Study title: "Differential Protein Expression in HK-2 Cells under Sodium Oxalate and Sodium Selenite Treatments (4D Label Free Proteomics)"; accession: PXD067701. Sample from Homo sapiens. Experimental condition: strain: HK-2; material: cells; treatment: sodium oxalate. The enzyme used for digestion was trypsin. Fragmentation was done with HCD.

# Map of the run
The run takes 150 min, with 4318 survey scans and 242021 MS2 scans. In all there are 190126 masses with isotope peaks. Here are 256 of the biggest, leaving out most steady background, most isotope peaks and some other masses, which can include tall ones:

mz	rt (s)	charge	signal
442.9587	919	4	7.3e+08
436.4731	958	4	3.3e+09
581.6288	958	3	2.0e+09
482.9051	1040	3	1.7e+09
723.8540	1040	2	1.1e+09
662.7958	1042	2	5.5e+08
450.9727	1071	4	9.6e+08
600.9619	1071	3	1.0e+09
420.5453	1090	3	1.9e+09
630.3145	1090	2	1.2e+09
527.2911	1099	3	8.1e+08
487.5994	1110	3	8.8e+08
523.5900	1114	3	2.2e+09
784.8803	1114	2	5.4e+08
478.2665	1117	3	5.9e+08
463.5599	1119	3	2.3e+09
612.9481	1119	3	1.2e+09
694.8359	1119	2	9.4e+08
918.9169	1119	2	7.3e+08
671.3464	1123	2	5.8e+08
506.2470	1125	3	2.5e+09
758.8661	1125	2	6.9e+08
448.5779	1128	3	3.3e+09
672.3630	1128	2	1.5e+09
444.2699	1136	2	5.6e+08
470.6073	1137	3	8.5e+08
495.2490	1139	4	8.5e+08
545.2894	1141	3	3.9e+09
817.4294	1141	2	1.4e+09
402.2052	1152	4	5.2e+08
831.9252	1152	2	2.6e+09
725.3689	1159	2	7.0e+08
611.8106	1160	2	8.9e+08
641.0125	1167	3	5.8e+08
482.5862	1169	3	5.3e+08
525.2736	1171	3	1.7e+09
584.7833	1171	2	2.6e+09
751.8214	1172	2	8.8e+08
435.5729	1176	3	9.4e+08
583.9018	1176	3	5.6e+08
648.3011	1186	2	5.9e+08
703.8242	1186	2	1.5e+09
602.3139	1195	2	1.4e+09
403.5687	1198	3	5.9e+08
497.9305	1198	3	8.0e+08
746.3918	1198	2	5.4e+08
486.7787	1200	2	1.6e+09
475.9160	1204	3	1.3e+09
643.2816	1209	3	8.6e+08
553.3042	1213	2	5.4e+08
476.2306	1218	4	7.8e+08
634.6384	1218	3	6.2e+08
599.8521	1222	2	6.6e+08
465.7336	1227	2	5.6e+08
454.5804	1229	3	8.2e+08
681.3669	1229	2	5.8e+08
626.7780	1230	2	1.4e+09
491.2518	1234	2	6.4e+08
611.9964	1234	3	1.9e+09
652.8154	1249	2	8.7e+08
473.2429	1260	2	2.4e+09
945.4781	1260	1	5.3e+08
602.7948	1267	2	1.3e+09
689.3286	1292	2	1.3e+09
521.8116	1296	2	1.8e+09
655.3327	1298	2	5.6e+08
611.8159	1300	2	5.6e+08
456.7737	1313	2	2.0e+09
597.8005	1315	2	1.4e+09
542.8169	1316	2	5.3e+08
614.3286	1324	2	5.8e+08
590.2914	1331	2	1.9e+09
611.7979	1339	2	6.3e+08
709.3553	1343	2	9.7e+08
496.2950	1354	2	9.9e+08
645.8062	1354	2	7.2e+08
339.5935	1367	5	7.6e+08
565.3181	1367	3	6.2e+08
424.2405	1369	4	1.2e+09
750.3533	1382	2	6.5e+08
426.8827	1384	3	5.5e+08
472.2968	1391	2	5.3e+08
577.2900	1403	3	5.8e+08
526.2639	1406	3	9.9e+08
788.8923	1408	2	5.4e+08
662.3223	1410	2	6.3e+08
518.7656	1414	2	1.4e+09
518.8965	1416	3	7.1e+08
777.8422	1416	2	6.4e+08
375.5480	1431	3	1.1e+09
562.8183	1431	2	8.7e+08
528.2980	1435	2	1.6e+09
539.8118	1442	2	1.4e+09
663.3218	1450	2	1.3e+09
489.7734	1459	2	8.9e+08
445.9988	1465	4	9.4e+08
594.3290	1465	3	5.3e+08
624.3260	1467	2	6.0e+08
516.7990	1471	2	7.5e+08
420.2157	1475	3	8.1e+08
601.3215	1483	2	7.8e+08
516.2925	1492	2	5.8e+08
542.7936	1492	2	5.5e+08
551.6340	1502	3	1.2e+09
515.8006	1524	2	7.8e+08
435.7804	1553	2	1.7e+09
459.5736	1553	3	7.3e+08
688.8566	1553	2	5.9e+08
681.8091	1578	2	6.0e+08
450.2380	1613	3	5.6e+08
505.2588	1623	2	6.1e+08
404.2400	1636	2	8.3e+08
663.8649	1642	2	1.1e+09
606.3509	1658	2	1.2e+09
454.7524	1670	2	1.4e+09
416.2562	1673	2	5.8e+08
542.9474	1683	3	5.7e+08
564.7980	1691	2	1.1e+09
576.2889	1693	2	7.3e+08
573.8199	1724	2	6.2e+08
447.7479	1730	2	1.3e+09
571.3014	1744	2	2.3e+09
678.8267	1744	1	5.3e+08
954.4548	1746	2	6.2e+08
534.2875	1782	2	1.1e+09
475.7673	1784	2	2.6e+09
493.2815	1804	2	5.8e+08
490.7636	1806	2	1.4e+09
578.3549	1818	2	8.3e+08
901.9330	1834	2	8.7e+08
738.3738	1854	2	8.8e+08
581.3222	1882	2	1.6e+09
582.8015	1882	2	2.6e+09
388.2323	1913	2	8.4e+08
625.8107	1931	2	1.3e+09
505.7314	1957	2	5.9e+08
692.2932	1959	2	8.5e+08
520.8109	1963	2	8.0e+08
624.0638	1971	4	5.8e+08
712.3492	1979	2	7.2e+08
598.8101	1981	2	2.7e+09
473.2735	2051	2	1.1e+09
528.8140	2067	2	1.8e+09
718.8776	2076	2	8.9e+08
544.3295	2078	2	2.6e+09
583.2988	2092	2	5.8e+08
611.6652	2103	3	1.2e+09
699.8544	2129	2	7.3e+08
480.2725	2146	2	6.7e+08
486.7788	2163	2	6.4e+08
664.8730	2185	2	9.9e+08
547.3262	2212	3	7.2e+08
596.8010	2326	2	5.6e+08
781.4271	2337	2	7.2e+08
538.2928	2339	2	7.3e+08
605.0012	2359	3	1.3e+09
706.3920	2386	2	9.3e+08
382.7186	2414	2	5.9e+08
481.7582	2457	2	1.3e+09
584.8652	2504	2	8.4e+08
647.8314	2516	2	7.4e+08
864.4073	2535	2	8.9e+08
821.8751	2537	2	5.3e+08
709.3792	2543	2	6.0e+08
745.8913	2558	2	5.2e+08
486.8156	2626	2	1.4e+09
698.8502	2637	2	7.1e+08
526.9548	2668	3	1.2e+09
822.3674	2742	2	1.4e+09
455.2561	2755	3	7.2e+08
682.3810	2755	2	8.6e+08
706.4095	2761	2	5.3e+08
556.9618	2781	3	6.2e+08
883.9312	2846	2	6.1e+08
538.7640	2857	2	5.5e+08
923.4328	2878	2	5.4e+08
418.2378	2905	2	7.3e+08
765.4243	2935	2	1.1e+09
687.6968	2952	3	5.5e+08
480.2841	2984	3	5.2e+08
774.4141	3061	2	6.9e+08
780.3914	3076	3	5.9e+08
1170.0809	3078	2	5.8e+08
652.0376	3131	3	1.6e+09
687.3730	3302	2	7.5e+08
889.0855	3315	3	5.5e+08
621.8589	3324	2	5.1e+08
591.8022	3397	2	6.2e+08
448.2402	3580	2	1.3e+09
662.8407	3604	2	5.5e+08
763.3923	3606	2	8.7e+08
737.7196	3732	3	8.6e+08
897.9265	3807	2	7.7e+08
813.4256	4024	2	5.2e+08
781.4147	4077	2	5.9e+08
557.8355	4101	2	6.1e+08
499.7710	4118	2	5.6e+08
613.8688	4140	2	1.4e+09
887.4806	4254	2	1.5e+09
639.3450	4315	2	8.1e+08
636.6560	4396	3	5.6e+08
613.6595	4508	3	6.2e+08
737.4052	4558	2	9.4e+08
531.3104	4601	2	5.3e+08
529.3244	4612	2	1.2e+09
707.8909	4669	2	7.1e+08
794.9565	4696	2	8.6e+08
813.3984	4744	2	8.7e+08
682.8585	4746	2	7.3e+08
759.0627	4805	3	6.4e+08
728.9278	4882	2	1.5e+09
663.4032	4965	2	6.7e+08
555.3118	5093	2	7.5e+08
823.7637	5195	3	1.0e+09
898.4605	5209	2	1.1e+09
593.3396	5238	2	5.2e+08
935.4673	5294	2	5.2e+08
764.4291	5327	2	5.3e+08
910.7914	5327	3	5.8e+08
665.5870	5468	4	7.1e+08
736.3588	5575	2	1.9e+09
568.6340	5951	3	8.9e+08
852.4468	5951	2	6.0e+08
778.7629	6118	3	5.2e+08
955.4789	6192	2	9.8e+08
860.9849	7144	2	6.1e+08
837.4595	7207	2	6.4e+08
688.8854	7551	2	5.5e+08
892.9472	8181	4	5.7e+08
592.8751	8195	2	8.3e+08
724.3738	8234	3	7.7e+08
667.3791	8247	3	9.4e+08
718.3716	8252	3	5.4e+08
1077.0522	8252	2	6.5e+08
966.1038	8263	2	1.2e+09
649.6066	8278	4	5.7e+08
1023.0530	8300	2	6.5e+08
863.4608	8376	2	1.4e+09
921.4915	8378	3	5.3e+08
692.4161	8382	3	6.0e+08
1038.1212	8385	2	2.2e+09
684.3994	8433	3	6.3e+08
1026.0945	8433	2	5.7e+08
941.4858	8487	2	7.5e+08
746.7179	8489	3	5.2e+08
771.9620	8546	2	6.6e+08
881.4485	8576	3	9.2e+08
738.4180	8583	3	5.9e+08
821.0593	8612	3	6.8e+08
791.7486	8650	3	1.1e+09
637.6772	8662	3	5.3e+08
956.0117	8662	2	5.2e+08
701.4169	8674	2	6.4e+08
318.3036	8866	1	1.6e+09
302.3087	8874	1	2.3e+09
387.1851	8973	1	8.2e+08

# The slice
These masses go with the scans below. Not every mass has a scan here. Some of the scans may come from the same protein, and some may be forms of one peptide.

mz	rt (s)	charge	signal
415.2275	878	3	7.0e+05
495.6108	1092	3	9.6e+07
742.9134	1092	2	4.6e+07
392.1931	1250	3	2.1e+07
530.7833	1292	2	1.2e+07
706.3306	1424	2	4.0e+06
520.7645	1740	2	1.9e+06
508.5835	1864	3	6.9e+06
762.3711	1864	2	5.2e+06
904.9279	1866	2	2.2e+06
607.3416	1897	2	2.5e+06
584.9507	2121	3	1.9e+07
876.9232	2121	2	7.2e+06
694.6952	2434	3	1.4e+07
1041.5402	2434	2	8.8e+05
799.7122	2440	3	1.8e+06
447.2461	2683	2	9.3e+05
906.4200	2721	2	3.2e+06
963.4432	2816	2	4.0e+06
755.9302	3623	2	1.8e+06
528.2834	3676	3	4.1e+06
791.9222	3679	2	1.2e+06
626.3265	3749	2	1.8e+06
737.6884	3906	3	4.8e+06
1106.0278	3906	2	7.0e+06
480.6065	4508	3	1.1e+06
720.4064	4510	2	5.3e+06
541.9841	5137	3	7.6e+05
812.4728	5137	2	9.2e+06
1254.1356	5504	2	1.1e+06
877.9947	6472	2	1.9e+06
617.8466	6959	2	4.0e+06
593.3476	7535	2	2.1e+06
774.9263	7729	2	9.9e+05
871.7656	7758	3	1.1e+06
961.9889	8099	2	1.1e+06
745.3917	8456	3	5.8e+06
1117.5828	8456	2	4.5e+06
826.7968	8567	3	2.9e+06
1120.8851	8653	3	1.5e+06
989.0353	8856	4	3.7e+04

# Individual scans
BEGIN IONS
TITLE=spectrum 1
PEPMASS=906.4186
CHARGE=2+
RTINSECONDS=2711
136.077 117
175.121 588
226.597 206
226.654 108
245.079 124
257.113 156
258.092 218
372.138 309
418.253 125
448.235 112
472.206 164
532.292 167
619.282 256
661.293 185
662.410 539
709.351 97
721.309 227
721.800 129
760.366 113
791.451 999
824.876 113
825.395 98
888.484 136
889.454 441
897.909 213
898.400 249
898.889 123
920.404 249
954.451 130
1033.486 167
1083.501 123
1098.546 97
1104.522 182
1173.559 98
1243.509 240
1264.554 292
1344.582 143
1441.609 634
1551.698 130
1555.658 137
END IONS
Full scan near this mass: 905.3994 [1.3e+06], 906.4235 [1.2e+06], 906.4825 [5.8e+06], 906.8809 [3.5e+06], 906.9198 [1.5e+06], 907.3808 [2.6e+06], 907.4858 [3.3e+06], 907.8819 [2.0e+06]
Fragment matches: 175.121 is y1 | 661.293 is y6 | 760.366 is y7 | 920.404 is y8 | 1033.486 is y9 | 1104.522 is y10 | 1264.554 is y11 | 1551.698 is y14 | 824.876 is y15^2 | 897.909 is precursor-17^2 | 136.077 is immonium Y
Shortlist: {"YPSSLC[Carbamidomethyl]ALC[Carbamidomethyl]VGDEQGR": "near certain, 99%"}
Source protein: Melanotransferrin (MELTF, P08582)

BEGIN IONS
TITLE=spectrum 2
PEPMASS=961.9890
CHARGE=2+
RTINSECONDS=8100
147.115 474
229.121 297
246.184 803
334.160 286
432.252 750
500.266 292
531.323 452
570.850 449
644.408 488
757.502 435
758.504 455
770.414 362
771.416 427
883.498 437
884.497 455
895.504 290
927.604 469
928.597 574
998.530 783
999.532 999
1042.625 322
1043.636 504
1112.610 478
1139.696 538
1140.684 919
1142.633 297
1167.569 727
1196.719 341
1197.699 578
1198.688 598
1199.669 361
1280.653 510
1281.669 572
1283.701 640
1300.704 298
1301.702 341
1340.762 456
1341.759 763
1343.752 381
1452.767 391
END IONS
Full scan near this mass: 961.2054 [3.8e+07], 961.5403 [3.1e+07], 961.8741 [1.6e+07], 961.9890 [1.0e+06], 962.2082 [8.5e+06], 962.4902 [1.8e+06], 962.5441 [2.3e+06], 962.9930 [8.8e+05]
Fragment matches: 1167.569 is y9 | 1280.653 is y10
Shortlist: {"SWGQALLSQDFELLC[Carbamidomethyl]R": "toss-up, 50%", "something unlisted": "toss-up, 50%"}
Source protein: Melanotransferrin (MELTF, P08582), if the peptide is right

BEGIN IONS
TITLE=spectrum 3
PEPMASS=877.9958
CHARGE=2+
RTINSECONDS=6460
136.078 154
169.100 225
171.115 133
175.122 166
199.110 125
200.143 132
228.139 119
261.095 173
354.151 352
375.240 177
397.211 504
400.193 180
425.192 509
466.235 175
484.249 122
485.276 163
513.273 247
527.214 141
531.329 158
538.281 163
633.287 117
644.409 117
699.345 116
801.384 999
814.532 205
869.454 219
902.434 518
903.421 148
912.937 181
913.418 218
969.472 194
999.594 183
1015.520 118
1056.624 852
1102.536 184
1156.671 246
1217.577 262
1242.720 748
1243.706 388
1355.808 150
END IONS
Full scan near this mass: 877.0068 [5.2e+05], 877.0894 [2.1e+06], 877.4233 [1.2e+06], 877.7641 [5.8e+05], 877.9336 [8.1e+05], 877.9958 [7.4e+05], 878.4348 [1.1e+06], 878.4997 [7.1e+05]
Fragment matches: 175.122 is y1 | 375.240 is y3 | 531.329 is y5 | 644.409 is y6 | 814.532 is y8 | 999.594 is y10 | 1056.624 is y11 | 1242.720 is y12 | 1355.808 is y13 | 199.110 is b2 | 400.193 is b4 | 513.273 is b5 | 699.345 is b6 | 171.115 is a2 | 485.276 is a5 | 869.454 is precursor-17^2
Shortlist: {"TPSNLWGGQGLLGVSIR": "near certain, 99%"}
Source protein: Golgi reassembly-stacking protein 2 (GORASP2, Q9H8Y8)

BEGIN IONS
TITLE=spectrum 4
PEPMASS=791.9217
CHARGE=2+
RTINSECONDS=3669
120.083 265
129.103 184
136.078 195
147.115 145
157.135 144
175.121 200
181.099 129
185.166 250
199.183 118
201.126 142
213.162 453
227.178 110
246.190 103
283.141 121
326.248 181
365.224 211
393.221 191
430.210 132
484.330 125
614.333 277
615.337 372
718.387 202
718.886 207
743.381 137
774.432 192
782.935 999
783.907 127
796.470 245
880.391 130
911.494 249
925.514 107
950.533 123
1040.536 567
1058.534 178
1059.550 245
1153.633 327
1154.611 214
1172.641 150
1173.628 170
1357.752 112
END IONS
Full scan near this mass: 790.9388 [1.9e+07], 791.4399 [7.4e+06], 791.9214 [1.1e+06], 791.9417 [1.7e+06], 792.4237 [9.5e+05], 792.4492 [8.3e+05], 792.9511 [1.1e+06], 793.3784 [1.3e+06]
Fragment matches: 175.121 is y1 | 774.432 is y6 | 911.494 is y7 | 1040.536 is y8 | 1153.633 is y9 | 718.387 is y12^2 | 430.210 is b4 | 283.141 is PNA internal | 120.083 is immonium F | 718.886 is y12^2 isotope
Shortlist: {"FPNAIEHTLQWAR": "near certain, 99%"}
Source protein: Ubiquitin-like modifier-activating enzyme 1 (UBA1, P22314)

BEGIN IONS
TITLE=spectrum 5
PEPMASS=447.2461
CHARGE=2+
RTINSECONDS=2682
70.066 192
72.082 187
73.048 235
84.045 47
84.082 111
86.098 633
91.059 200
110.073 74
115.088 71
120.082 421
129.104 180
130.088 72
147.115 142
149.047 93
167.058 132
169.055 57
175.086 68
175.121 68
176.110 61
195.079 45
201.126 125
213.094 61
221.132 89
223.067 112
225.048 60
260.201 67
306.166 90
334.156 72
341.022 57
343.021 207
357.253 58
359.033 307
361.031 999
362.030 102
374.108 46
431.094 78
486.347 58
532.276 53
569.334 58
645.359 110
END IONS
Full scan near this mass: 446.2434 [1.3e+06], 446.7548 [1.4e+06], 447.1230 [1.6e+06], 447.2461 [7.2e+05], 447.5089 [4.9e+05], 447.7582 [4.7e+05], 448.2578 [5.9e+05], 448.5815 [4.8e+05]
Fragment matches: nothing assigned
Shortlist: no confident match

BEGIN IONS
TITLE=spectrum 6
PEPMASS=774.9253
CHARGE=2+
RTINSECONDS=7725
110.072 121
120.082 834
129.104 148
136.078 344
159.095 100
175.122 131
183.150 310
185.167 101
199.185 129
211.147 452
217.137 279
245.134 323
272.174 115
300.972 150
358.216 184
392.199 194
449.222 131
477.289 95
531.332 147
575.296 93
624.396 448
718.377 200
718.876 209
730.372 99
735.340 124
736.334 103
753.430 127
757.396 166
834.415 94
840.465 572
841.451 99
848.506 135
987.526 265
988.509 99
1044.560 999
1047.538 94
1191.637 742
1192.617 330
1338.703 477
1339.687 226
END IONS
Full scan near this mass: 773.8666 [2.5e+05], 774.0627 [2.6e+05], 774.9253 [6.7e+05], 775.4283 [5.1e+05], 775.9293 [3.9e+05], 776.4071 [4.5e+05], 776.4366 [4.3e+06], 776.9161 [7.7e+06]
Fragment matches: 175.122 is y1 | 272.174 is y2 | 624.396 is y6 | 753.430 is y7 | 840.465 is y8 | 987.526 is y9 | 1044.560 is y10 | 1191.637 is y11 | 1338.703 is y12 | 718.377 is y13^2 | 211.147 is b2 | 358.216 is b3 | 183.150 is a2 | 392.199 is PFF internal | 449.222 is PFFG internal | 120.082 is immonium F | 718.876 is y13^2 isotope
Shortlist: {"LPFFGFSEPLAAPR": "near certain, 99%"}
Source protein: Ubiquitin-like modifier-activating enzyme 1 (UBA1, P22314)

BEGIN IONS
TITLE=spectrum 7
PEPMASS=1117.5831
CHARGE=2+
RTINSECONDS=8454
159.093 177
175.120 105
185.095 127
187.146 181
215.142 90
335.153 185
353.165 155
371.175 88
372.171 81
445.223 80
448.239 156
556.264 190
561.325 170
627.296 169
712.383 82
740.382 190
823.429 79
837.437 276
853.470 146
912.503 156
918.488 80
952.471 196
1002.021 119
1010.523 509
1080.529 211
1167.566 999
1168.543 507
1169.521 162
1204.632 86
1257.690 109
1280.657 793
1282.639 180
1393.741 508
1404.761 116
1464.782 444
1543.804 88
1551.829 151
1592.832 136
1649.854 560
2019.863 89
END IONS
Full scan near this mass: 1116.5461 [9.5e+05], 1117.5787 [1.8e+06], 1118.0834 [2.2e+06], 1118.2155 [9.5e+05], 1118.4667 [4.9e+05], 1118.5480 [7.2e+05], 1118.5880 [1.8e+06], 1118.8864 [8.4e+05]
Fragment matches: 175.120 is y1 | 335.153 is y2 | 448.239 is y3 | 561.325 is y4 | 837.437 is y6 | 952.471 is y7 | 1080.529 is y8 | 1167.566 is y9 | 1280.657 is y10 | 1393.741 is y11 | 1464.782 is y12 | 1592.832 is y13 | 1649.854 is y14 | 1010.523 is y17^2 | 215.142 is b2 | 823.429 is b8-18 | 187.146 is a2 | 185.095 is PS internal | 353.165 is PSW-18 internal | 371.175 is PSW internal | 372.171 is WGQ internal | 627.296 is PSWGQA internal | 159.093 is immonium W
Shortlist: {"TLPSWGQALLSQDFELLC[Carbamidomethyl]R": "near certain, 99%"}
Source protein: Melanotransferrin (MELTF, P08582)

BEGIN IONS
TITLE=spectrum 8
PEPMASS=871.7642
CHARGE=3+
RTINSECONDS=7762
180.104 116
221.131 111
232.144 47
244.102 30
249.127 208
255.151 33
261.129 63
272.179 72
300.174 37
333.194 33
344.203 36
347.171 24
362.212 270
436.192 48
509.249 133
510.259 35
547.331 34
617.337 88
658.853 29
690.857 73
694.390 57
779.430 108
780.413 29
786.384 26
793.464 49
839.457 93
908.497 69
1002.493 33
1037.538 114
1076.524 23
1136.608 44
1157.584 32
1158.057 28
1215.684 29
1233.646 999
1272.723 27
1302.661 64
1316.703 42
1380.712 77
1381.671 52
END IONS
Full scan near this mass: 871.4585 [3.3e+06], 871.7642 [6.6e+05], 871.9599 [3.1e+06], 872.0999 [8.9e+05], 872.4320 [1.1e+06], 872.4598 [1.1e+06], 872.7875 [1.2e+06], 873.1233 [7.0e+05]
Fragment matches: 1302.661 is y11 | 1002.493 is y17^2 | 300.174 is b2 | 272.179 is a2
Shortlist: {"WLYFDALEC[Carbamidomethyl]LPEDKEVLTEDK": "toss-up, 45%", "something unlisted": "toss-up, 55%"}
Source protein: Ubiquitin-like modifier-activating enzyme 1 (UBA1, P22314), if the peptide is right

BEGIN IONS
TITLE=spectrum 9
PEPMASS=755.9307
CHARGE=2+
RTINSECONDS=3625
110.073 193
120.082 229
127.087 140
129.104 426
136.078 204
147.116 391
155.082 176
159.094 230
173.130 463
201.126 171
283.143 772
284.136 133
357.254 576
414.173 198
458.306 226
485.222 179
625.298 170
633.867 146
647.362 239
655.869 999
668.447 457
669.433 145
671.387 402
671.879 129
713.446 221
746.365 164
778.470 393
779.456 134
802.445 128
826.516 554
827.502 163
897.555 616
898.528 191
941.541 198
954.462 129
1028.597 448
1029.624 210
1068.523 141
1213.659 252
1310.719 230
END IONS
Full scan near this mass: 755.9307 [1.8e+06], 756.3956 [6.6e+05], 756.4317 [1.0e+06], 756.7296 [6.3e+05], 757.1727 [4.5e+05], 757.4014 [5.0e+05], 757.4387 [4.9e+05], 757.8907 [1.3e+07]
Fragment matches: 147.116 is y1 | 357.254 is y3 | 458.306 is y4 | 668.447 is y6 | 826.516 is y8 | 897.555 is y9 | 1028.597 is y10 | 1213.659 is y12 | 1310.719 is y13 | 655.869 is y13^2 | 201.126 is b2 | 129.104 is y1-18 | 647.362 is y13-17^2 | 173.130 is a2 | 127.087 is PG-28 internal | 155.082 is PG internal | 283.143 is PGQ internal | 485.222 is PGQMA internal
Shortlist: {"SLPGQMAGTPITPLK": "near certain, 99%"}
Source protein: Golgi reassembly-stacking protein 2 (GORASP2, Q9H8Y8)

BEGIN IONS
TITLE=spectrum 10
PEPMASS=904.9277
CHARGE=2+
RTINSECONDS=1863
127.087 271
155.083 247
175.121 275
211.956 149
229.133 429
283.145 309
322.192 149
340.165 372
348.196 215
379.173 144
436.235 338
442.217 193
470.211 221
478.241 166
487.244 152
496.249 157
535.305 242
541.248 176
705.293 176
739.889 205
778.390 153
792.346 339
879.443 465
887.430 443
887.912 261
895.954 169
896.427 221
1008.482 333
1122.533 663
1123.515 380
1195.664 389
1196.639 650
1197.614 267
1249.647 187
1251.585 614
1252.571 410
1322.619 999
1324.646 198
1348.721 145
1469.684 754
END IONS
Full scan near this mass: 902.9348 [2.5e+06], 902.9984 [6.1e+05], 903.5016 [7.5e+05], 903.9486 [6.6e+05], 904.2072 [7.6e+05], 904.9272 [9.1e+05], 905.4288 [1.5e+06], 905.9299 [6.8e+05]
Fragment matches: 175.121 is y1 | 322.192 is y2 | 436.235 is y3 | 535.305 is y4 | 778.390 is y6 | 879.443 is y7 | 1008.482 is y8 | 1122.533 is y9 | 1251.585 is y10 | 1322.619 is y11 | 1469.684 is y12 | 155.083 is b2 | 340.165 is b4 | 470.211 is b5-17 | 541.248 is b6-17 | 127.087 is a2 | 283.145 is PGQ internal
Shortlist: {"GPGQFAENETNEVNFR": "near certain, 99%"}
Source protein: Elongin-C (ELOC, Q15369)

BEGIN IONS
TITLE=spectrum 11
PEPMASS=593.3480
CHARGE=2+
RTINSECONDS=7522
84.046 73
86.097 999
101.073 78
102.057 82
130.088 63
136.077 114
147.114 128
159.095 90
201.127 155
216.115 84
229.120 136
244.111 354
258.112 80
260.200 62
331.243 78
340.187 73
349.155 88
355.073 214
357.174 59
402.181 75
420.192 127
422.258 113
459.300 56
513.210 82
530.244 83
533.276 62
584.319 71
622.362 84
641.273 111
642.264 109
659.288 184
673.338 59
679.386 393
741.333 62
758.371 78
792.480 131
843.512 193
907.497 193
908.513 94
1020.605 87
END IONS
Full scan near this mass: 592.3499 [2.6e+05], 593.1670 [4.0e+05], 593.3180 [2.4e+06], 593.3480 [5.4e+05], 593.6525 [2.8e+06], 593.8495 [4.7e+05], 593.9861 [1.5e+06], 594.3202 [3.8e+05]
Fragment matches: 147.114 is y1 | 260.200 is y2 | 843.512 is y7 | 422.258 is y7^2 | 244.111 is b2 | 130.088 is y1-17 | 216.115 is a2 | 584.319 is PLEIM internal | 84.046 is immonium E-18 | 86.097 is immonium L/I | 102.057 is immonium E | 159.095 is immonium W
Shortlist: {"GWVPLEIMIK": "likely, 70%", "something unlisted": "long shot, 30%"}
Source protein: Lupus La protein (SSB, P05455), if the peptide is right

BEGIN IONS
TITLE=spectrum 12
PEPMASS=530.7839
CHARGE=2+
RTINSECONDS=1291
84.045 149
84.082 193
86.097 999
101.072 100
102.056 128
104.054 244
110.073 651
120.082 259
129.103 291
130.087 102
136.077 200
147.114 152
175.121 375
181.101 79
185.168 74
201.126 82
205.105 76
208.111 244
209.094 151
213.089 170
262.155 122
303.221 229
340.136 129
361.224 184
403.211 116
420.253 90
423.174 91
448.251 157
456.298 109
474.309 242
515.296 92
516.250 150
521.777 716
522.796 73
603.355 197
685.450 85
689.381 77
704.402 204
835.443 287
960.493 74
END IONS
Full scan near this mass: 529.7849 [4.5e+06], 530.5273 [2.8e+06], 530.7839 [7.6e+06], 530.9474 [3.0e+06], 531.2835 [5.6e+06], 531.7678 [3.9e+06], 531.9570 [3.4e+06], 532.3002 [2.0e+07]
Fragment matches: 175.121 is y1 | 262.155 is y2 | 361.224 is y3 | 474.309 is y4 | 603.355 is y5 | 704.402 is y6 | 835.443 is y7 | 456.298 is y4-18 | 208.111 is b2-18 | 209.094 is b2-17 | 340.136 is b3-17 | 101.072 is a1 | 521.777 is precursor-18^2 | 84.045 is immonium E-18 | 86.097 is immonium L/I | 102.056 is immonium E | 104.054 is immonium M
Shortlist: {"QPMTEIVSR": "near certain, 99%"}
Source protein: Ubiquitin-like modifier-activating enzyme 1 (UBA1, P22314)

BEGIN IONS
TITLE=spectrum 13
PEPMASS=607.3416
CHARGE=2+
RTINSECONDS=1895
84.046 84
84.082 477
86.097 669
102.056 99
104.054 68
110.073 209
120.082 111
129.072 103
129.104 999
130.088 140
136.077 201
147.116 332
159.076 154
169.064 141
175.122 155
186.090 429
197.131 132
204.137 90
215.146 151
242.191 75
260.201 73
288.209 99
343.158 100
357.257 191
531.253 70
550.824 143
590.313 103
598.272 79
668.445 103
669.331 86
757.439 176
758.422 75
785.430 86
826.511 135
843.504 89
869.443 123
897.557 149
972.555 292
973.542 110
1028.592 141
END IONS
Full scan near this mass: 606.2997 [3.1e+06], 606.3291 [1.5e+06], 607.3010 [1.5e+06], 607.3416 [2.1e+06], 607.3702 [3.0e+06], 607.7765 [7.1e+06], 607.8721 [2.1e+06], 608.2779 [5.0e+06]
Relative to scan 9, the neutral mass is about 297.18 Da lighter. The peaks in common include that scan's y1, y3, y6, y8, y9 and y10.
Fragment matches: 147.116 is y1 | 260.201 is y2 | 357.257 is y3 | 668.445 is y6 | 826.511 is y8 | 897.557 is y9 | 1028.592 is y10 | 186.090 is b2 | 129.104 is y1-18 | 130.088 is y1-17 | 242.191 is y2-18 | 169.064 is b2-17 | 84.046 is immonium Q-17 | 84.082 is immonium K-17 | 86.097 is immonium L/I | 104.054 is immonium M
Shortlist: {"GQMAGTPITPLK": "near certain, 99%"}
Source protein: Golgi reassembly-stacking protein 2 (GORASP2, Q9H8Y8)

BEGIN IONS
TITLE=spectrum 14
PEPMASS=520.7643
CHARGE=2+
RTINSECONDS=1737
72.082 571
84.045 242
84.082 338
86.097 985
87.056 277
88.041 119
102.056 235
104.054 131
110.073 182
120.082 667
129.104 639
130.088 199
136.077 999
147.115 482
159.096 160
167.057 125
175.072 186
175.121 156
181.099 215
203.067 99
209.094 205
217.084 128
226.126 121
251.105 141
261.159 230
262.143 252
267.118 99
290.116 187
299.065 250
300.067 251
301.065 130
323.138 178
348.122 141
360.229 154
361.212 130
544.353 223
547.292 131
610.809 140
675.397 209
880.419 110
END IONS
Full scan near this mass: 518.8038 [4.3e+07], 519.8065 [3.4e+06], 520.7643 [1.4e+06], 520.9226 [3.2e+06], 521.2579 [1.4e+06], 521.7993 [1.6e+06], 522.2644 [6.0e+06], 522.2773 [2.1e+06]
Fragment matches: 147.115 is y1 | 261.159 is y2 | 360.229 is y3 | 544.353 is y5 | 675.397 is y6 | 203.067 is b2 | 129.104 is y1-18 | 130.088 is y1-17 | 348.122 is b3-18 | 88.041 is a1 | 175.072 is a2 | 251.105 is SY internal | 72.082 is immonium V | 84.082 is immonium K-17 | 86.097 is immonium L/I | 87.056 is immonium N | 104.054 is immonium M | 136.077 is immonium Y
Shortlist: {"DSYMAIVNK": "near certain, 99%"}
Source protein: Dynamin-1 (DNM1, Q05193) (or a close relative)

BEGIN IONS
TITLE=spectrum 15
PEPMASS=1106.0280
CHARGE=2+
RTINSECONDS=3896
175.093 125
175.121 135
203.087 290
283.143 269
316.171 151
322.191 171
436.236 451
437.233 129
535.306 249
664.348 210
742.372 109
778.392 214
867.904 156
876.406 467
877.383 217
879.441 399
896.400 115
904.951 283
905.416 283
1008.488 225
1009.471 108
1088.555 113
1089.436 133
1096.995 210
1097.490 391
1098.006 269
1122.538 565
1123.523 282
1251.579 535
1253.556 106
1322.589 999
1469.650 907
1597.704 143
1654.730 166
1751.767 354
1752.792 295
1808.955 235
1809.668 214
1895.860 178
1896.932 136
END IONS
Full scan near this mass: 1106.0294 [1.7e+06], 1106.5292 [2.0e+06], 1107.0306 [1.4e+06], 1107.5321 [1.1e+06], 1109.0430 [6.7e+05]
Against scan 10, the neutral mass is about 402.20 Da heavier. Recurring here: scan 10's y2, y3, y4, y6, y7, y8, y9 and y10. Moved by the same mass: scan 10's b4 to 742.372 (b8 here).
Fragment matches: 175.121 is y1 | 322.191 is y2 | 436.236 is y3 | 535.306 is y4 | 664.348 is y5 | 778.392 is y6 | 879.441 is y7 | 1008.488 is y8 | 1122.538 is y9 | 1251.579 is y10 | 1322.589 is y11 | 1469.650 is y12 | 1597.704 is y13 | 1654.730 is y14 | 876.406 is y15^2 | 1895.860 is y17 | 203.087 is b2 | 316.171 is b3 | 742.372 is b8 | 867.904 is y15-17^2 | 896.400 is y16-17^2 | 175.093 is a2 | 1096.995 is precursor-18^2 | 1097.490 is precursor-17^2 | 283.143 is PGQ internal
Shortlist: {"AMLSGPGQFAENETNEVNFR": "near certain, 99%"}
Source protein: Elongin-C (ELOC, Q15369)

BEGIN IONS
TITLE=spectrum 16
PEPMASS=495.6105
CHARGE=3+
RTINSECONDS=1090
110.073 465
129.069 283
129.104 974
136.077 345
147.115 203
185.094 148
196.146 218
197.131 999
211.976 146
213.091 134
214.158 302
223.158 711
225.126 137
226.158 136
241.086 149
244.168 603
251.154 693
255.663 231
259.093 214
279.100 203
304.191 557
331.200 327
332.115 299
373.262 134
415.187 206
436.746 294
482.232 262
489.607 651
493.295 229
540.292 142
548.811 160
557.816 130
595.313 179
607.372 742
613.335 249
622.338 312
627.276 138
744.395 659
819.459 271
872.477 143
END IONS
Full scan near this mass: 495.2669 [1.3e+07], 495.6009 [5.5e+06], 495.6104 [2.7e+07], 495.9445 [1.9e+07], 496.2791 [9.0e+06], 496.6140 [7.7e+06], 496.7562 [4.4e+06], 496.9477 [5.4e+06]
Fragment matches: 147.115 is y1 | 244.168 is y2 | 331.200 is y3 | 744.395 is y7 | 436.746 is y8^2 | 493.295 is y9^2 | 557.816 is y10^2 | 622.338 is y11^2 | 129.104 is y1-18 | 226.158 is y2-18 | 548.811 is y10-18^2 | 613.335 is y11-18^2 | 225.126 is b2-17 | 482.232 is b4-18 | 595.313 is b5-18 | 214.158 is a2 | 489.607 is precursor-18^3
Shortlist: {"QIEELKGQEVSPK": "near certain, 99%"}
Source protein: Ubiquitin carboxyl-terminal hydrolase isozyme L1 (UCHL1, P09936)

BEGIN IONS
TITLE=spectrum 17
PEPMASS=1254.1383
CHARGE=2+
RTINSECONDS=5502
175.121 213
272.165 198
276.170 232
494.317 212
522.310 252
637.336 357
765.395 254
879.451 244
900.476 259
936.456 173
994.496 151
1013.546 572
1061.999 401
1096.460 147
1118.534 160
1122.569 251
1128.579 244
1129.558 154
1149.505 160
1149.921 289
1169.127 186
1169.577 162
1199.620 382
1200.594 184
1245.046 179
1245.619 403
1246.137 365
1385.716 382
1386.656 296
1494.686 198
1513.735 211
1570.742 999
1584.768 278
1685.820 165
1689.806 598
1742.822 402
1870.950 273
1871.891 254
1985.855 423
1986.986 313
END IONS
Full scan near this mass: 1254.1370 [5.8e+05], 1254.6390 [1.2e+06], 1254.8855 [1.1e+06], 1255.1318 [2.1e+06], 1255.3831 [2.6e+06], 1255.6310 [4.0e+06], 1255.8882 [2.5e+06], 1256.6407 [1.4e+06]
Fragment matches: 175.121 is y1 | 1013.546 is y8 | 1128.579 is y9 | 1199.620 is y10 | 1513.735 is y12 | 1584.768 is y13 | 1685.820 is y14 | 1742.822 is y15 | 1061.999 is y18^2 | 1118.534 is y19^2 | 272.165 is b3 | 522.310 is b5 | 637.336 is b6 | 765.395 is b7 | 994.496 is b10 | 1122.569 is b11 | 1494.686 is b14 | 1245.619 is precursor-17^2
Shortlist: {"AVTLHDQGTAQWADLSSQFYLR": "near certain, 99%"}
Source protein: Ubiquitin-like modifier-activating enzyme 1 (UBA1, P22314)

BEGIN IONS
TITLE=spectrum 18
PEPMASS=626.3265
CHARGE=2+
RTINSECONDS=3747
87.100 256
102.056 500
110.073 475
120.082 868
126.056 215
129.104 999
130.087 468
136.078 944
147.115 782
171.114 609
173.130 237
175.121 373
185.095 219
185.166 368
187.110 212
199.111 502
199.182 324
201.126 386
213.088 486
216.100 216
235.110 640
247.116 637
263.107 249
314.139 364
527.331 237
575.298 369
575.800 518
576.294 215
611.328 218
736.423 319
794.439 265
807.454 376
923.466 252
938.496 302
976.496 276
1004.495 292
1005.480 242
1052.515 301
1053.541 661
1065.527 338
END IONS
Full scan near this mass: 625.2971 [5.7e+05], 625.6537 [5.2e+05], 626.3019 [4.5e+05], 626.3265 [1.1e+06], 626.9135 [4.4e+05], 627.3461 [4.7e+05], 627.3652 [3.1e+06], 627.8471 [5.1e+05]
Fragment matches: 147.115 is y1 | 736.423 is y6 | 807.454 is y7 | 938.496 is y8 | 1053.541 is y9 | 575.800 is y10^2 | 199.111 is b2 | 314.139 is b3 | 129.104 is y1-18 | 130.087 is y1-17 | 171.114 is a2 | 102.056 is immonium E | 120.082 is immonium F
Shortlist: {"TPDMAFETIVK": "near certain, 99%"}
Source protein: Dynamin-1 (DNM1, Q05193)

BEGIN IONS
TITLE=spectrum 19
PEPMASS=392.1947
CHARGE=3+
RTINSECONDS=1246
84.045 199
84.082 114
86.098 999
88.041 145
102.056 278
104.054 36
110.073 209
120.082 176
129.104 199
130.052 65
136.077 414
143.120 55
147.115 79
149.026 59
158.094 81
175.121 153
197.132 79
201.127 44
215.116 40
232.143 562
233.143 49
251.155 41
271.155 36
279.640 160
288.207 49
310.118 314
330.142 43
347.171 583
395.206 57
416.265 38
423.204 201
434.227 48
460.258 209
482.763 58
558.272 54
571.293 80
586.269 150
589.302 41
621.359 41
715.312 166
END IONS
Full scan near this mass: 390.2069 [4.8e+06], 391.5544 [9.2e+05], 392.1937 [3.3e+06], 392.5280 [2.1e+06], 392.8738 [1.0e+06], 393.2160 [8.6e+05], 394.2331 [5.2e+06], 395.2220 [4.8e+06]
Fragment matches: 175.121 is y1 | 232.143 is y2 | 347.171 is y3 | 460.258 is y4 | 589.302 is y5 | 310.118 is b3 | 423.204 is b4 | 586.269 is b5 | 715.312 is b6 | 158.094 is y1-17 | 215.116 is y2-17 | 330.142 is y3-17 | 571.293 is y5-18 | 88.041 is a1 | 395.206 is a4 | 558.272 is a5 | 251.155 is HL internal | 84.045 is immonium E-18 | 86.098 is immonium L/I | 102.056 is immonium E | 110.073 is immonium H | 136.077 is immonium Y
Shortlist: {"DGHLYELDGR": "near certain, 99%"}
Source protein: Ubiquitin carboxyl-terminal hydrolase isozyme L1 (UCHL1, P09936) (or a close relative)

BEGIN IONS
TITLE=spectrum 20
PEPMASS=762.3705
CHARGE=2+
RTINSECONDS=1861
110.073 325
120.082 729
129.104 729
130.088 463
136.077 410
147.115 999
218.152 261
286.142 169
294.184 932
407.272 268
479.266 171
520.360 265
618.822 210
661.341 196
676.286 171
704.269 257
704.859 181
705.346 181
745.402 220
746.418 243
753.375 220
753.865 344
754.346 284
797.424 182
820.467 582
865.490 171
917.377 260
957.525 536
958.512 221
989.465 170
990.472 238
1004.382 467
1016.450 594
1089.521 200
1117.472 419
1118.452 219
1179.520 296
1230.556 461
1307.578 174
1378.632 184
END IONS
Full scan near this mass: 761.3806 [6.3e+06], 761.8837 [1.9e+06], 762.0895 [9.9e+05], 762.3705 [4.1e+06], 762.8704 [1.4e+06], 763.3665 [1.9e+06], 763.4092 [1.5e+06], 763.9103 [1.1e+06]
Fragment matches: 147.115 is y1 | 294.184 is y2 | 407.272 is y3 | 520.360 is y4 | 820.467 is y7 | 957.525 is y8 | 479.266 is y8^2 | 661.341 is y11^2 | 704.859 is y12^2 | 704.269 is b6 | 1004.382 is b9 | 1117.472 is b10 | 1230.556 is b11 | 129.104 is y1-18 | 130.088 is y1-17 | 746.418 is y6-17 | 753.375 is precursor-18^2 | 753.865 is precursor-17^2 | 110.073 is immonium H | 120.082 is immonium F | 136.077 is immonium Y
Shortlist: {"DSSNYHGQDLLFK": "near certain, 99%"}
Source protein: Melanotransferrin (MELTF, P08582)

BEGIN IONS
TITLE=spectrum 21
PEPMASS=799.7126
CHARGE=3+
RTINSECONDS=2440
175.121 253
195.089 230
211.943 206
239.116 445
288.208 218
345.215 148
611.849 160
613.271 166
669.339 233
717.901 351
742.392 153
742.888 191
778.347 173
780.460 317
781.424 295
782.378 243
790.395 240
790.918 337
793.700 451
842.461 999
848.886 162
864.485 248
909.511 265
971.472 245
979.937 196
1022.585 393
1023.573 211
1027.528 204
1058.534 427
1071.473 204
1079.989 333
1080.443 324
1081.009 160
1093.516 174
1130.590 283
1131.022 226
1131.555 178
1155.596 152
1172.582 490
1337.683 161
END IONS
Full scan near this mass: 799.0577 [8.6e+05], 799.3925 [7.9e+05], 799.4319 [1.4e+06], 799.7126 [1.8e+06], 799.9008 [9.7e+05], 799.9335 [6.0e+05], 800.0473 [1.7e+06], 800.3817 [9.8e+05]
Fragment matches: 175.121 is y1 | 288.208 is y2 | 842.461 is y7 | 1058.534 is y9 | 1172.582 is y10 | 848.886 is y15^2 | 979.937 is y17^2 | 1079.989 is y19^2 | 239.116 is b2 | 613.271 is b11^2 | 793.700 is precursor-18^3 | 195.089 is GH internal
Shortlist: {"HTTVFDNTN[Deamidated]GHNSEPWAAELR": "likely, 80%", "HTTVFDN[Deamidated]TNGHNSEPWAAELR": "long shot, 10%"}
Source protein: Melanotransferrin (MELTF, P08582)

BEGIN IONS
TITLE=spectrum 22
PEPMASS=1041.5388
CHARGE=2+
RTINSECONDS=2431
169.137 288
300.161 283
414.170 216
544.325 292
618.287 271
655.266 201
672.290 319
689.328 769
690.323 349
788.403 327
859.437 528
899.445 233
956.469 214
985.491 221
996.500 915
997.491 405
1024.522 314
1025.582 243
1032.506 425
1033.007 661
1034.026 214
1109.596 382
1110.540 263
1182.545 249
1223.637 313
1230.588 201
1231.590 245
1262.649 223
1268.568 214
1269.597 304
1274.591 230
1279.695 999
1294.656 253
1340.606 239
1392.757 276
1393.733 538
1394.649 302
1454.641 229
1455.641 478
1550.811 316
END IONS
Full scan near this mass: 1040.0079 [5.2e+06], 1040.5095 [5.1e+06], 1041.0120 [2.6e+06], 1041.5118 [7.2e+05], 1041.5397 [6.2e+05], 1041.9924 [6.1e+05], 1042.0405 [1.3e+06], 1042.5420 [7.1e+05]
Fragment matches: 618.287 is y5 | 689.328 is y6 | 788.403 is y7 | 859.437 is y8 | 996.500 is y9 | 1109.596 is y10 | 1279.695 is y12 | 1392.757 is y13 | 1550.811 is y15 | 899.445 is y17^2 | 956.469 is y18^2 | 1223.637 is b12 | 1294.656 is b13 | 1393.733 is b14 | 1262.649 is y12-17 | 672.290 is b7-18 | 1032.506 is precursor-18^2 | 1033.007 is precursor-17^2
Shortlist: {"IGNSC[Carbamidomethyl]GTIGLIHAVANNQDK": "near certain, 99%"}
Source protein: Ubiquitin carboxyl-terminal hydrolase isozyme L1 (UCHL1, P09936)

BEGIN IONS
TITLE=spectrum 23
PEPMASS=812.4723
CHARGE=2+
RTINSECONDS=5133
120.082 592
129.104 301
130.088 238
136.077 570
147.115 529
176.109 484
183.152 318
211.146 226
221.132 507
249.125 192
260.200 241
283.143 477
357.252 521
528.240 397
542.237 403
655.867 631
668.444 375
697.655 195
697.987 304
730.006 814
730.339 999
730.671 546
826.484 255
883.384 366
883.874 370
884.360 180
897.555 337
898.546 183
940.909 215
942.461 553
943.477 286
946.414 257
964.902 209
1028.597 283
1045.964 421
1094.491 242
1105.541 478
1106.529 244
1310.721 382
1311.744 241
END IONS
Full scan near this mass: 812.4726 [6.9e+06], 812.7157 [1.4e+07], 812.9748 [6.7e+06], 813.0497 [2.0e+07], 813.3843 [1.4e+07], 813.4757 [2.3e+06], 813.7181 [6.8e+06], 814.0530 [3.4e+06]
Against scan 9, this peptide measures about 113.08 Da heavier. The peaks in common include that scan's y1, y3, y6, y9, y10, y13 and y13^2.
Fragment matches: 147.115 is y1 | 260.200 is y2 | 357.252 is y3 | 668.444 is y6 | 897.555 is y9 | 1028.597 is y10 | 1310.721 is y13 | 655.867 is y13^2 | 129.104 is y1-18 | 130.088 is y1-17 | 283.143 is PGQ internal
Shortlist: {"ISLPGQMAGTPITPLK": "very likely, 90%"}
Source protein: Golgi reassembly-stacking protein 2 (GORASP2, Q9H8Y8)

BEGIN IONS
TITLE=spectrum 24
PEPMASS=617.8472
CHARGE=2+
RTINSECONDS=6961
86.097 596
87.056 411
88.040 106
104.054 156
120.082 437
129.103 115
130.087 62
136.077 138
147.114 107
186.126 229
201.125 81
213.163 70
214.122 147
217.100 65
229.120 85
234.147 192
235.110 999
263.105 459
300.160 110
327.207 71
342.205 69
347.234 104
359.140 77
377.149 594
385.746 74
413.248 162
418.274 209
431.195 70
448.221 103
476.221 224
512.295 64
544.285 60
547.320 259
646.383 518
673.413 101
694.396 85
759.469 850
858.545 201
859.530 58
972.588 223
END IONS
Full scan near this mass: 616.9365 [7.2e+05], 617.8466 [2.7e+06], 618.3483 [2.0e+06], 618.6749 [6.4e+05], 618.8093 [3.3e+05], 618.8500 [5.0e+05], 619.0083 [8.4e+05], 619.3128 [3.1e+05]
Fragment matches: 147.114 is y1 | 234.147 is y2 | 347.234 is y3 | 418.274 is y4 | 547.320 is y5 | 646.383 is y6 | 759.469 is y7 | 858.545 is y8 | 972.588 is y9 | 263.105 is b2 | 377.149 is b3 | 476.221 is b4 | 129.103 is y1-18 | 130.087 is y1-17 | 359.140 is b3-18 | 88.040 is a1 | 235.110 is a2 | 448.221 is a4 | 186.126 is NV-28 internal | 201.125 is LS internal | 213.163 is VI internal | 214.122 is NV internal | 229.120 is VE internal | 300.160 is VEA internal | 327.207 is NVI internal | 342.205 is IVE internal | 86.097 is immonium L/I | 87.056 is immonium N | 120.082 is immonium F
Shortlist: {"DFNVIVEALSK": "near certain, 99%"}
Source protein: Lupus La protein (SSB, P05455)

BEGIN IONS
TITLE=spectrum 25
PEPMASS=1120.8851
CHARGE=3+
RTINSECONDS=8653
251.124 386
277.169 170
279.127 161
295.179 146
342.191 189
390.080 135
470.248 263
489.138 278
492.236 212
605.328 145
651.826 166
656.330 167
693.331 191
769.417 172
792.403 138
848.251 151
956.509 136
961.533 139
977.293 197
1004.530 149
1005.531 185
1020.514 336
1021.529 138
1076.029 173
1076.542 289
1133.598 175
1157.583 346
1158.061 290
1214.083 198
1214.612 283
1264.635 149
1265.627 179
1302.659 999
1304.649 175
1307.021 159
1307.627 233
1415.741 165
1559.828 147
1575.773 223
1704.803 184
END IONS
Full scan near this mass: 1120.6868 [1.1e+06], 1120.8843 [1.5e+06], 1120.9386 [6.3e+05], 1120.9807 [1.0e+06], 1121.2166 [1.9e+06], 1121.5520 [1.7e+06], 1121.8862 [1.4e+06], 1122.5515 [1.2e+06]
Fragment matches: 492.236 is y4 | 605.328 is y5 | 961.533 is y8 | 1076.542 is y9 | 1302.659 is y11 | 651.826 is y11^2 | 1415.741 is y12 | 1575.773 is y13 | 1704.803 is y14 | 1076.029 is y18^2 | 1214.083 is y20^2 | 251.124 is a2 | 342.191 is MPI internal | 470.248 is PIMQ internal | 656.330 is PIMQW internal | 769.417 is PIMQWL internal
Shortlist: {"FMPIMQWLYFDALEC[Carbamidomethyl]LPEDKEVLTEDK": "very likely, 90%"}
Source protein: Ubiquitin-like modifier-activating enzyme 1 (UBA1, P22314)

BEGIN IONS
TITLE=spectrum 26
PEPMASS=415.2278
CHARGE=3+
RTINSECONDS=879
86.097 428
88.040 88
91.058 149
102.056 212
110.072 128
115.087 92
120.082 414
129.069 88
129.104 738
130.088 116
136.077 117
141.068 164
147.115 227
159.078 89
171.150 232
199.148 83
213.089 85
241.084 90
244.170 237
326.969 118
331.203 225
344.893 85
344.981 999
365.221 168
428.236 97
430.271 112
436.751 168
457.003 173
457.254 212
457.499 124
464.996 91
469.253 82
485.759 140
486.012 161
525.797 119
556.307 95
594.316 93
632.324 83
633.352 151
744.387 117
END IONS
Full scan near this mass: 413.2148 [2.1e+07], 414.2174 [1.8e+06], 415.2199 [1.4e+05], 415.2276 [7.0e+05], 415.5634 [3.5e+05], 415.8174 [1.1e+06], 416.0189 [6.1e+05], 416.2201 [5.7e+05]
Compared with scan 16, this peptide measures about 241.15 Da lighter. Recurring here: scan 16's y1, y2, y3, y7 and y8^2.
Fragment matches: 147.115 is y1 | 244.170 is y2 | 331.203 is y3 | 430.271 is y4 | 744.387 is y7 | 436.751 is y8^2 | 129.104 is y1-18 | 130.088 is y1-17 | 428.236 is y8-17^2 | 241.084 is b2-18 | 102.056 is a1 | 86.097 is immonium L/I
Shortlist: {"EELKGQEVSPK": "near certain, 99%"}
Source protein: Ubiquitin carboxyl-terminal hydrolase isozyme L1 (UCHL1, P09936)

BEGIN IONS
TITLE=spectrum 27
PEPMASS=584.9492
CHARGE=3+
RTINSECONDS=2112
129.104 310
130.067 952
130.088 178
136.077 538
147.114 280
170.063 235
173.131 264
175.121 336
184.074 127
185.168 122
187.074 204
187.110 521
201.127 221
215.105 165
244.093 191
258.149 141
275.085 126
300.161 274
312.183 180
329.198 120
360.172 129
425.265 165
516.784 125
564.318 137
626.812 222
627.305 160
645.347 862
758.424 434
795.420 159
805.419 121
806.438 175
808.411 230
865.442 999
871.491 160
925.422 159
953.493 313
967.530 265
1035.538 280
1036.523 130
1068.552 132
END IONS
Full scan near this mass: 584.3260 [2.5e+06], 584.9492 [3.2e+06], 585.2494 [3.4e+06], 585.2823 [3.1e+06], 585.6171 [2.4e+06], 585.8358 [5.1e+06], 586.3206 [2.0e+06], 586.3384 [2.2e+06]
Fragment matches: 175.121 is y1 | 312.183 is y2 | 425.265 is y3 | 645.347 is y5 | 808.411 is y6 | 865.442 is y7 | 1035.538 is y9 | 244.093 is b3 | 136.077 is immonium Y
Shortlist: {"GGEGSLGC[Carbamidomethyl]GIGYGYLHR": "near certain, 99%"}
Source protein: Golgi reassembly-stacking protein 2 (GORASP2, Q9H8Y8) (or a close relative)

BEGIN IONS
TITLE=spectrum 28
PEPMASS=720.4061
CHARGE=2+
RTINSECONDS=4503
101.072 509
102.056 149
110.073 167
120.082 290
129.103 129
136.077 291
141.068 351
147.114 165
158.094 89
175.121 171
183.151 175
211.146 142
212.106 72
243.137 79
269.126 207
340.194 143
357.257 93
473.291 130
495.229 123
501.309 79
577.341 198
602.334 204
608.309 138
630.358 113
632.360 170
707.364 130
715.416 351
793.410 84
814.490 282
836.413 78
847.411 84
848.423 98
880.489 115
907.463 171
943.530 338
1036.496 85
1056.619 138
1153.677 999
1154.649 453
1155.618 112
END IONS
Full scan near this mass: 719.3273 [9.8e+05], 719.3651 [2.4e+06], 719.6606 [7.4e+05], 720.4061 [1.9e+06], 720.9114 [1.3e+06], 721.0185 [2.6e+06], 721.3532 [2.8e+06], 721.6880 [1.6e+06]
Fragment matches: 175.121 is y1 | 473.291 is y4 | 602.334 is y5 | 715.416 is y6 | 814.490 is y7 | 943.530 is y8 | 1056.619 is y9 | 1153.677 is y10 | 577.341 is y10^2 | 158.094 is y1-17 | 632.360 is y11-18^2 | 141.068 is b2-18 | 269.126 is b3-18 | 608.309 is b6-18 | 183.151 is PL-28 internal | 211.146 is PL internal | 243.137 is LE internal | 340.194 is PLE internal | 101.072 is immonium Q | 102.056 is immonium E
Shortlist: {"GTQPLEVLEAVQR": "near certain, 99%"}
Source protein: Ubiquitin-like modifier-activating enzyme 1 (UBA1, P22314)

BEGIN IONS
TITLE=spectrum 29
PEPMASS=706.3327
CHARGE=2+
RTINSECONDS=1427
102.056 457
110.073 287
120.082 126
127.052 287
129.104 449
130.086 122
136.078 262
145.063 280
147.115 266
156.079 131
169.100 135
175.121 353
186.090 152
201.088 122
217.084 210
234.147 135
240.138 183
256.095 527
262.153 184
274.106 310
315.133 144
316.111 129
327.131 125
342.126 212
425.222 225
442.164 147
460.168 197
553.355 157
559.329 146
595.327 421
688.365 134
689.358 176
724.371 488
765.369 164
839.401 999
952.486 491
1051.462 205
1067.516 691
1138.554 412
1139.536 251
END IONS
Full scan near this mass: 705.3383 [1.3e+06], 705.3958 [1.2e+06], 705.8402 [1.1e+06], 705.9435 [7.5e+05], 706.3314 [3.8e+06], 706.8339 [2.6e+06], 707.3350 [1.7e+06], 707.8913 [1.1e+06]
Fragment matches: 175.121 is y1 | 262.153 is y2 | 425.222 is y3 | 595.327 is y5 | 724.371 is y6 | 839.401 is y7 | 952.486 is y8 | 1067.516 is y9 | 1138.554 is y10 | 145.063 is b2 | 274.106 is b3 | 127.052 is b2-18 | 256.095 is b3-18 | 327.131 is b4-18 | 442.164 is b5-18 | 201.088 is EA internal | 217.084 is SE internal | 102.056 is immonium E | 136.078 is immonium Y
Shortlist: {"GSEADIDEGLYSR": "near certain, 99%"}
Source protein: Ubiquitin-like modifier-activating enzyme 1 (UBA1, P22314)

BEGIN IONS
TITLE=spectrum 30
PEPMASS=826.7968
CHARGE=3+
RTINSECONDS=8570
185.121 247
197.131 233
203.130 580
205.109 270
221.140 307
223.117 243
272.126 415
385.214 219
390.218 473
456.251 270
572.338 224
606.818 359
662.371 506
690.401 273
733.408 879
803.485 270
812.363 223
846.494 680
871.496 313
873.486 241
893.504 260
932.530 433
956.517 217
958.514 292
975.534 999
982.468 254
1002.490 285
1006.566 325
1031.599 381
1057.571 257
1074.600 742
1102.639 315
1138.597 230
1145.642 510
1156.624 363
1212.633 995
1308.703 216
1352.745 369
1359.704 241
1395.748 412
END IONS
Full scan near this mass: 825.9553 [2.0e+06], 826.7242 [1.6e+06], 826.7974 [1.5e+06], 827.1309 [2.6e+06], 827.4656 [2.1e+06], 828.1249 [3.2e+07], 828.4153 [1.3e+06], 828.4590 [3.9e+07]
Fragment matches: 1002.490 is y8 | 1212.633 is y10 | 606.818 is y10^2 | 1359.704 is y11 | 1057.571 is y18^2 | 197.131 is b2 | 893.504 is b9
Shortlist: {"VPAPAC[Carbamidomethyl]ALLLLFPLTAQHENFR": "very likely, 90%"}
Source protein: Ubiquitin carboxyl-terminal hydrolase isozyme L1 (UCHL1, P09936)

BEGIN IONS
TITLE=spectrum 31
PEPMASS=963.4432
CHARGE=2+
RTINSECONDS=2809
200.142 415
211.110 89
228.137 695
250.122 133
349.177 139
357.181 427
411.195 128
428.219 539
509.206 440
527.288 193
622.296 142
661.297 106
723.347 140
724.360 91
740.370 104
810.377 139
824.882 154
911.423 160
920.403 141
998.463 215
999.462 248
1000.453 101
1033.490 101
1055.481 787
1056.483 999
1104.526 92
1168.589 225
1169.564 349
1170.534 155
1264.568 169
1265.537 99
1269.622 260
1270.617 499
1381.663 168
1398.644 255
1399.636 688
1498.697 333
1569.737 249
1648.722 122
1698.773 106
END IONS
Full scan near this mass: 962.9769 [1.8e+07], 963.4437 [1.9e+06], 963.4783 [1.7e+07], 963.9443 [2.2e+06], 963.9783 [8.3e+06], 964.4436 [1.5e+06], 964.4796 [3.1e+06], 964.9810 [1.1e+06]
Against scan 1, this peptide measures about 114.05 Da heavier. Recurring here: that scan's y6, y8, y9, y10, y11 and y15^2.
Fragment matches: 661.297 is y6 | 920.403 is y8 | 1033.490 is y9 | 1104.526 is y10 | 1264.568 is y11 | 824.882 is y15^2 | 250.122 is a2
Shortlist: {"NYPSSLC[Carbamidomethyl]ALC[Carbamidomethyl]VGDEQGR": "very likely, 90%"}
Source protein: Melanotransferrin (MELTF, P08582)
Likely co-fragmented peptide: NLEAVETLGSTSTIC[Carbamidomethyl]SDK, charge 2, m/z 962.98; its peaks: 228.137 is b2 | 349.177 is y3 | 357.181 is b3 | 428.219 is b4 | 509.206 is y4 | 527.288 is b5 | 622.296 is y5 | 723.347 is y6 | 810.377 is y7 | 911.423 is y8 | 998.463 is y9 | 1055.481 is y10 | 1269.622 is y12

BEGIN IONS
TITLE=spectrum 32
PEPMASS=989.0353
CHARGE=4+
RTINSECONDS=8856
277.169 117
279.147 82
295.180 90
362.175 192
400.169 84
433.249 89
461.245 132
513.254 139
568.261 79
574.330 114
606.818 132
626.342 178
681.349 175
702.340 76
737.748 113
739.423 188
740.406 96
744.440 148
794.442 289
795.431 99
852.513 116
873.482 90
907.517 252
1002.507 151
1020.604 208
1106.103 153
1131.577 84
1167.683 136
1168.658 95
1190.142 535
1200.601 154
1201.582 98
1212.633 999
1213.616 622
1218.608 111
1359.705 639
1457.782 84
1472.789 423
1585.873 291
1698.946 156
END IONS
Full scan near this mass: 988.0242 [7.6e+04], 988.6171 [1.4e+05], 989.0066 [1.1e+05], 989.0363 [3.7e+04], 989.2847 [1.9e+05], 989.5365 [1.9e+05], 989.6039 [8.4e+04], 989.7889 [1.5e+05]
Against scan 30, the neutral mass is about 1474.74 Da heavier. Shared peaks include that scan's y10, y10^2 and y11.
Fragment matches: 702.340 is y5 | 1212.633 is y10 | 606.818 is y10^2 | 1359.705 is y11 | 1472.789 is y12 | 1585.873 is y13 | 1698.946 is y14 | 1106.103 is y19^2 | 737.748 is y19^3 | 1190.142 is y21^2 | 362.175 is b3 | 461.245 is b4 | 574.330 is b5 | 744.440 is b7 | 873.482 is b8 | 1131.577 is b10 | 1218.608 is b11 | 1200.601 is b11-18 | 433.249 is a4 | 400.169 is APAC[Carbamidomethyl] internal | 513.254 is PAC[Carbamidomethyl]AL internal | 568.261 is PAPAC[Carbamidomethyl]A internal | 626.342 is PAC[Carbamidomethyl]ALL internal
Shortlist: {"FVDVLGLEEESLGSVPAPAC[Carbamidomethyl]ALLLLFPLTAQHENFR": "very likely, 90%"}
Source protein: Ubiquitin carboxyl-terminal hydrolase isozyme L1 (UCHL1, P09936)

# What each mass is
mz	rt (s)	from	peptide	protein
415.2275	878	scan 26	EELKGQEVSPK	UCHL1
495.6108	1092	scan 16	QIEELKGQEVSPK	UCHL1
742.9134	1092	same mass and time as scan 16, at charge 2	QIEELKGQEVSPK	UCHL1
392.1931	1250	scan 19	DGHLYELDGR	UCHL1 (or a close relative)
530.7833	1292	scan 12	QPMTEIVSR	UBA1
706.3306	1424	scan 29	GSEADIDEGLYSR	UBA1
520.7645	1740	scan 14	DSYMAIVNK	DNM1 (or a close relative)
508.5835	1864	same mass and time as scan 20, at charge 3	DSSNYHGQDLLFK	MELTF
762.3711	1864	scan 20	DSSNYHGQDLLFK	MELTF
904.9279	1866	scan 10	GPGQFAENETNEVNFR	ELOC
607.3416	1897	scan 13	GQMAGTPITPLK	GORASP2
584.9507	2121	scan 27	GGEGSLGC[Carbamidomethyl]GIGYGYLHR	GORASP2 (or a close relative)
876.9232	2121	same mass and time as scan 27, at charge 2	GGEGSLGC[Carbamidomethyl]GIGYGYLHR	GORASP2 (or a close relative)
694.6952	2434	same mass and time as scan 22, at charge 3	IGNSC[Carbamidomethyl]GTIGLIHAVANNQDK	UCHL1
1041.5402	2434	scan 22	IGNSC[Carbamidomethyl]GTIGLIHAVANNQDK	UCHL1
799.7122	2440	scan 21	HTTVFDNTN[Deamidated]GHNSEPWAAELR (site uncertain)	MELTF
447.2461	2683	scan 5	unknown	-
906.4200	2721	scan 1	YPSSLC[Carbamidomethyl]ALC[Carbamidomethyl]VGDEQGR	MELTF
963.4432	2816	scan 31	NYPSSLC[Carbamidomethyl]ALC[Carbamidomethyl]VGDEQGR	MELTF
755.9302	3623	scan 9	SLPGQMAGTPITPLK	GORASP2
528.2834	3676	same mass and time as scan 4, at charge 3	FPNAIEHTLQWAR	UBA1
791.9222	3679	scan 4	FPNAIEHTLQWAR	UBA1
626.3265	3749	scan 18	TPDMAFETIVK	DNM1
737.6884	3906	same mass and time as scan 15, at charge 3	AMLSGPGQFAENETNEVNFR	ELOC
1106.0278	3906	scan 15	AMLSGPGQFAENETNEVNFR	ELOC
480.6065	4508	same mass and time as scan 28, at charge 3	GTQPLEVLEAVQR	UBA1
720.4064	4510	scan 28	GTQPLEVLEAVQR	UBA1
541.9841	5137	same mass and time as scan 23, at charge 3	ISLPGQMAGTPITPLK	GORASP2
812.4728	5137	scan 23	ISLPGQMAGTPITPLK	GORASP2
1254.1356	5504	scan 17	AVTLHDQGTAQWADLSSQFYLR	UBA1
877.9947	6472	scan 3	TPSNLWGGQGLLGVSIR	GORASP2
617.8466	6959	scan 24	DFNVIVEALSK	SSB
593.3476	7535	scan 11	GWVPLEIMIK (uncertain)	SSB, if the peptide is right
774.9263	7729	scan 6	LPFFGFSEPLAAPR	UBA1
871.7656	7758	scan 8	WLYFDALEC[Carbamidomethyl]LPEDKEVLTEDK (only a guess)	UBA1, if the peptide is right
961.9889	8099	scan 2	SWGQALLSQDFELLC[Carbamidomethyl]R (uncertain)	MELTF, if the peptide is right
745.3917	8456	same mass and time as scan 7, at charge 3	TLPSWGQALLSQDFELLC[Carbamidomethyl]R	MELTF
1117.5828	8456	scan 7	TLPSWGQALLSQDFELLC[Carbamidomethyl]R	MELTF
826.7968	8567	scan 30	VPAPAC[Carbamidomethyl]ALLLLFPLTAQHENFR	UCHL1
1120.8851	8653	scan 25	FMPIMQWLYFDALEC[Carbamidomethyl]LPEDKEVLTEDK	UBA1
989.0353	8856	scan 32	FVDVLGLEEESLGSVPAPAC[Carbamidomethyl]ALLLLFPLTAQHENFR	UCHL1

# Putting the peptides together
- Scans 1, 7, 20, 21 and 31: 5 peptides of Melanotransferrin (MELTF, P08582). These scans cover residues 240-258, 526-542, 575-595 and 662-674 of its 738 residues. Scan 2 may belong here too.
- Scans 3, 9, 13, 23 and 27: 5 peptides of Golgi reassembly-stacking protein 2 (GORASP2, Q9H8Y8). These scans cover residues 85-101, 185-201 and 213-228 of its 452 residues. 1 of the peptides could also come from a close relative.
- Scans 4, 6, 12, 17, 25, 28 and 29: 7 peptides of Ubiquitin-like modifier-activating enzyme 1 (UBA1, P22314). These scans cover residues 45-57, 98-119, 417-443, 637-649, 681-693, 931-944 and 1013-1021 of its 1058 residues. Scan 8 may belong here too.
- Scans 10 and 15: 2 peptides of Elongin-C (ELOC, Q15369). These scans cover residues 44-63 of its 112 residues.
- Scans 14 and 18: 2 peptides of Dynamin-1 (DNM1, Q05193). These scans cover residues 404-414 and 667-675 of its 864 residues. 1 of the peptides could also come from a close relative.
- Scans 16, 19, 22, 26, 30 and 32: 6 peptides of Ubiquitin carboxyl-terminal hydrolase isozyme L1 (UCHL1, P09936). These scans cover residues 28-63, 66-78, 86-105 and 169-178 of its 223 residues. 1 of the peptides could also come from a close relative.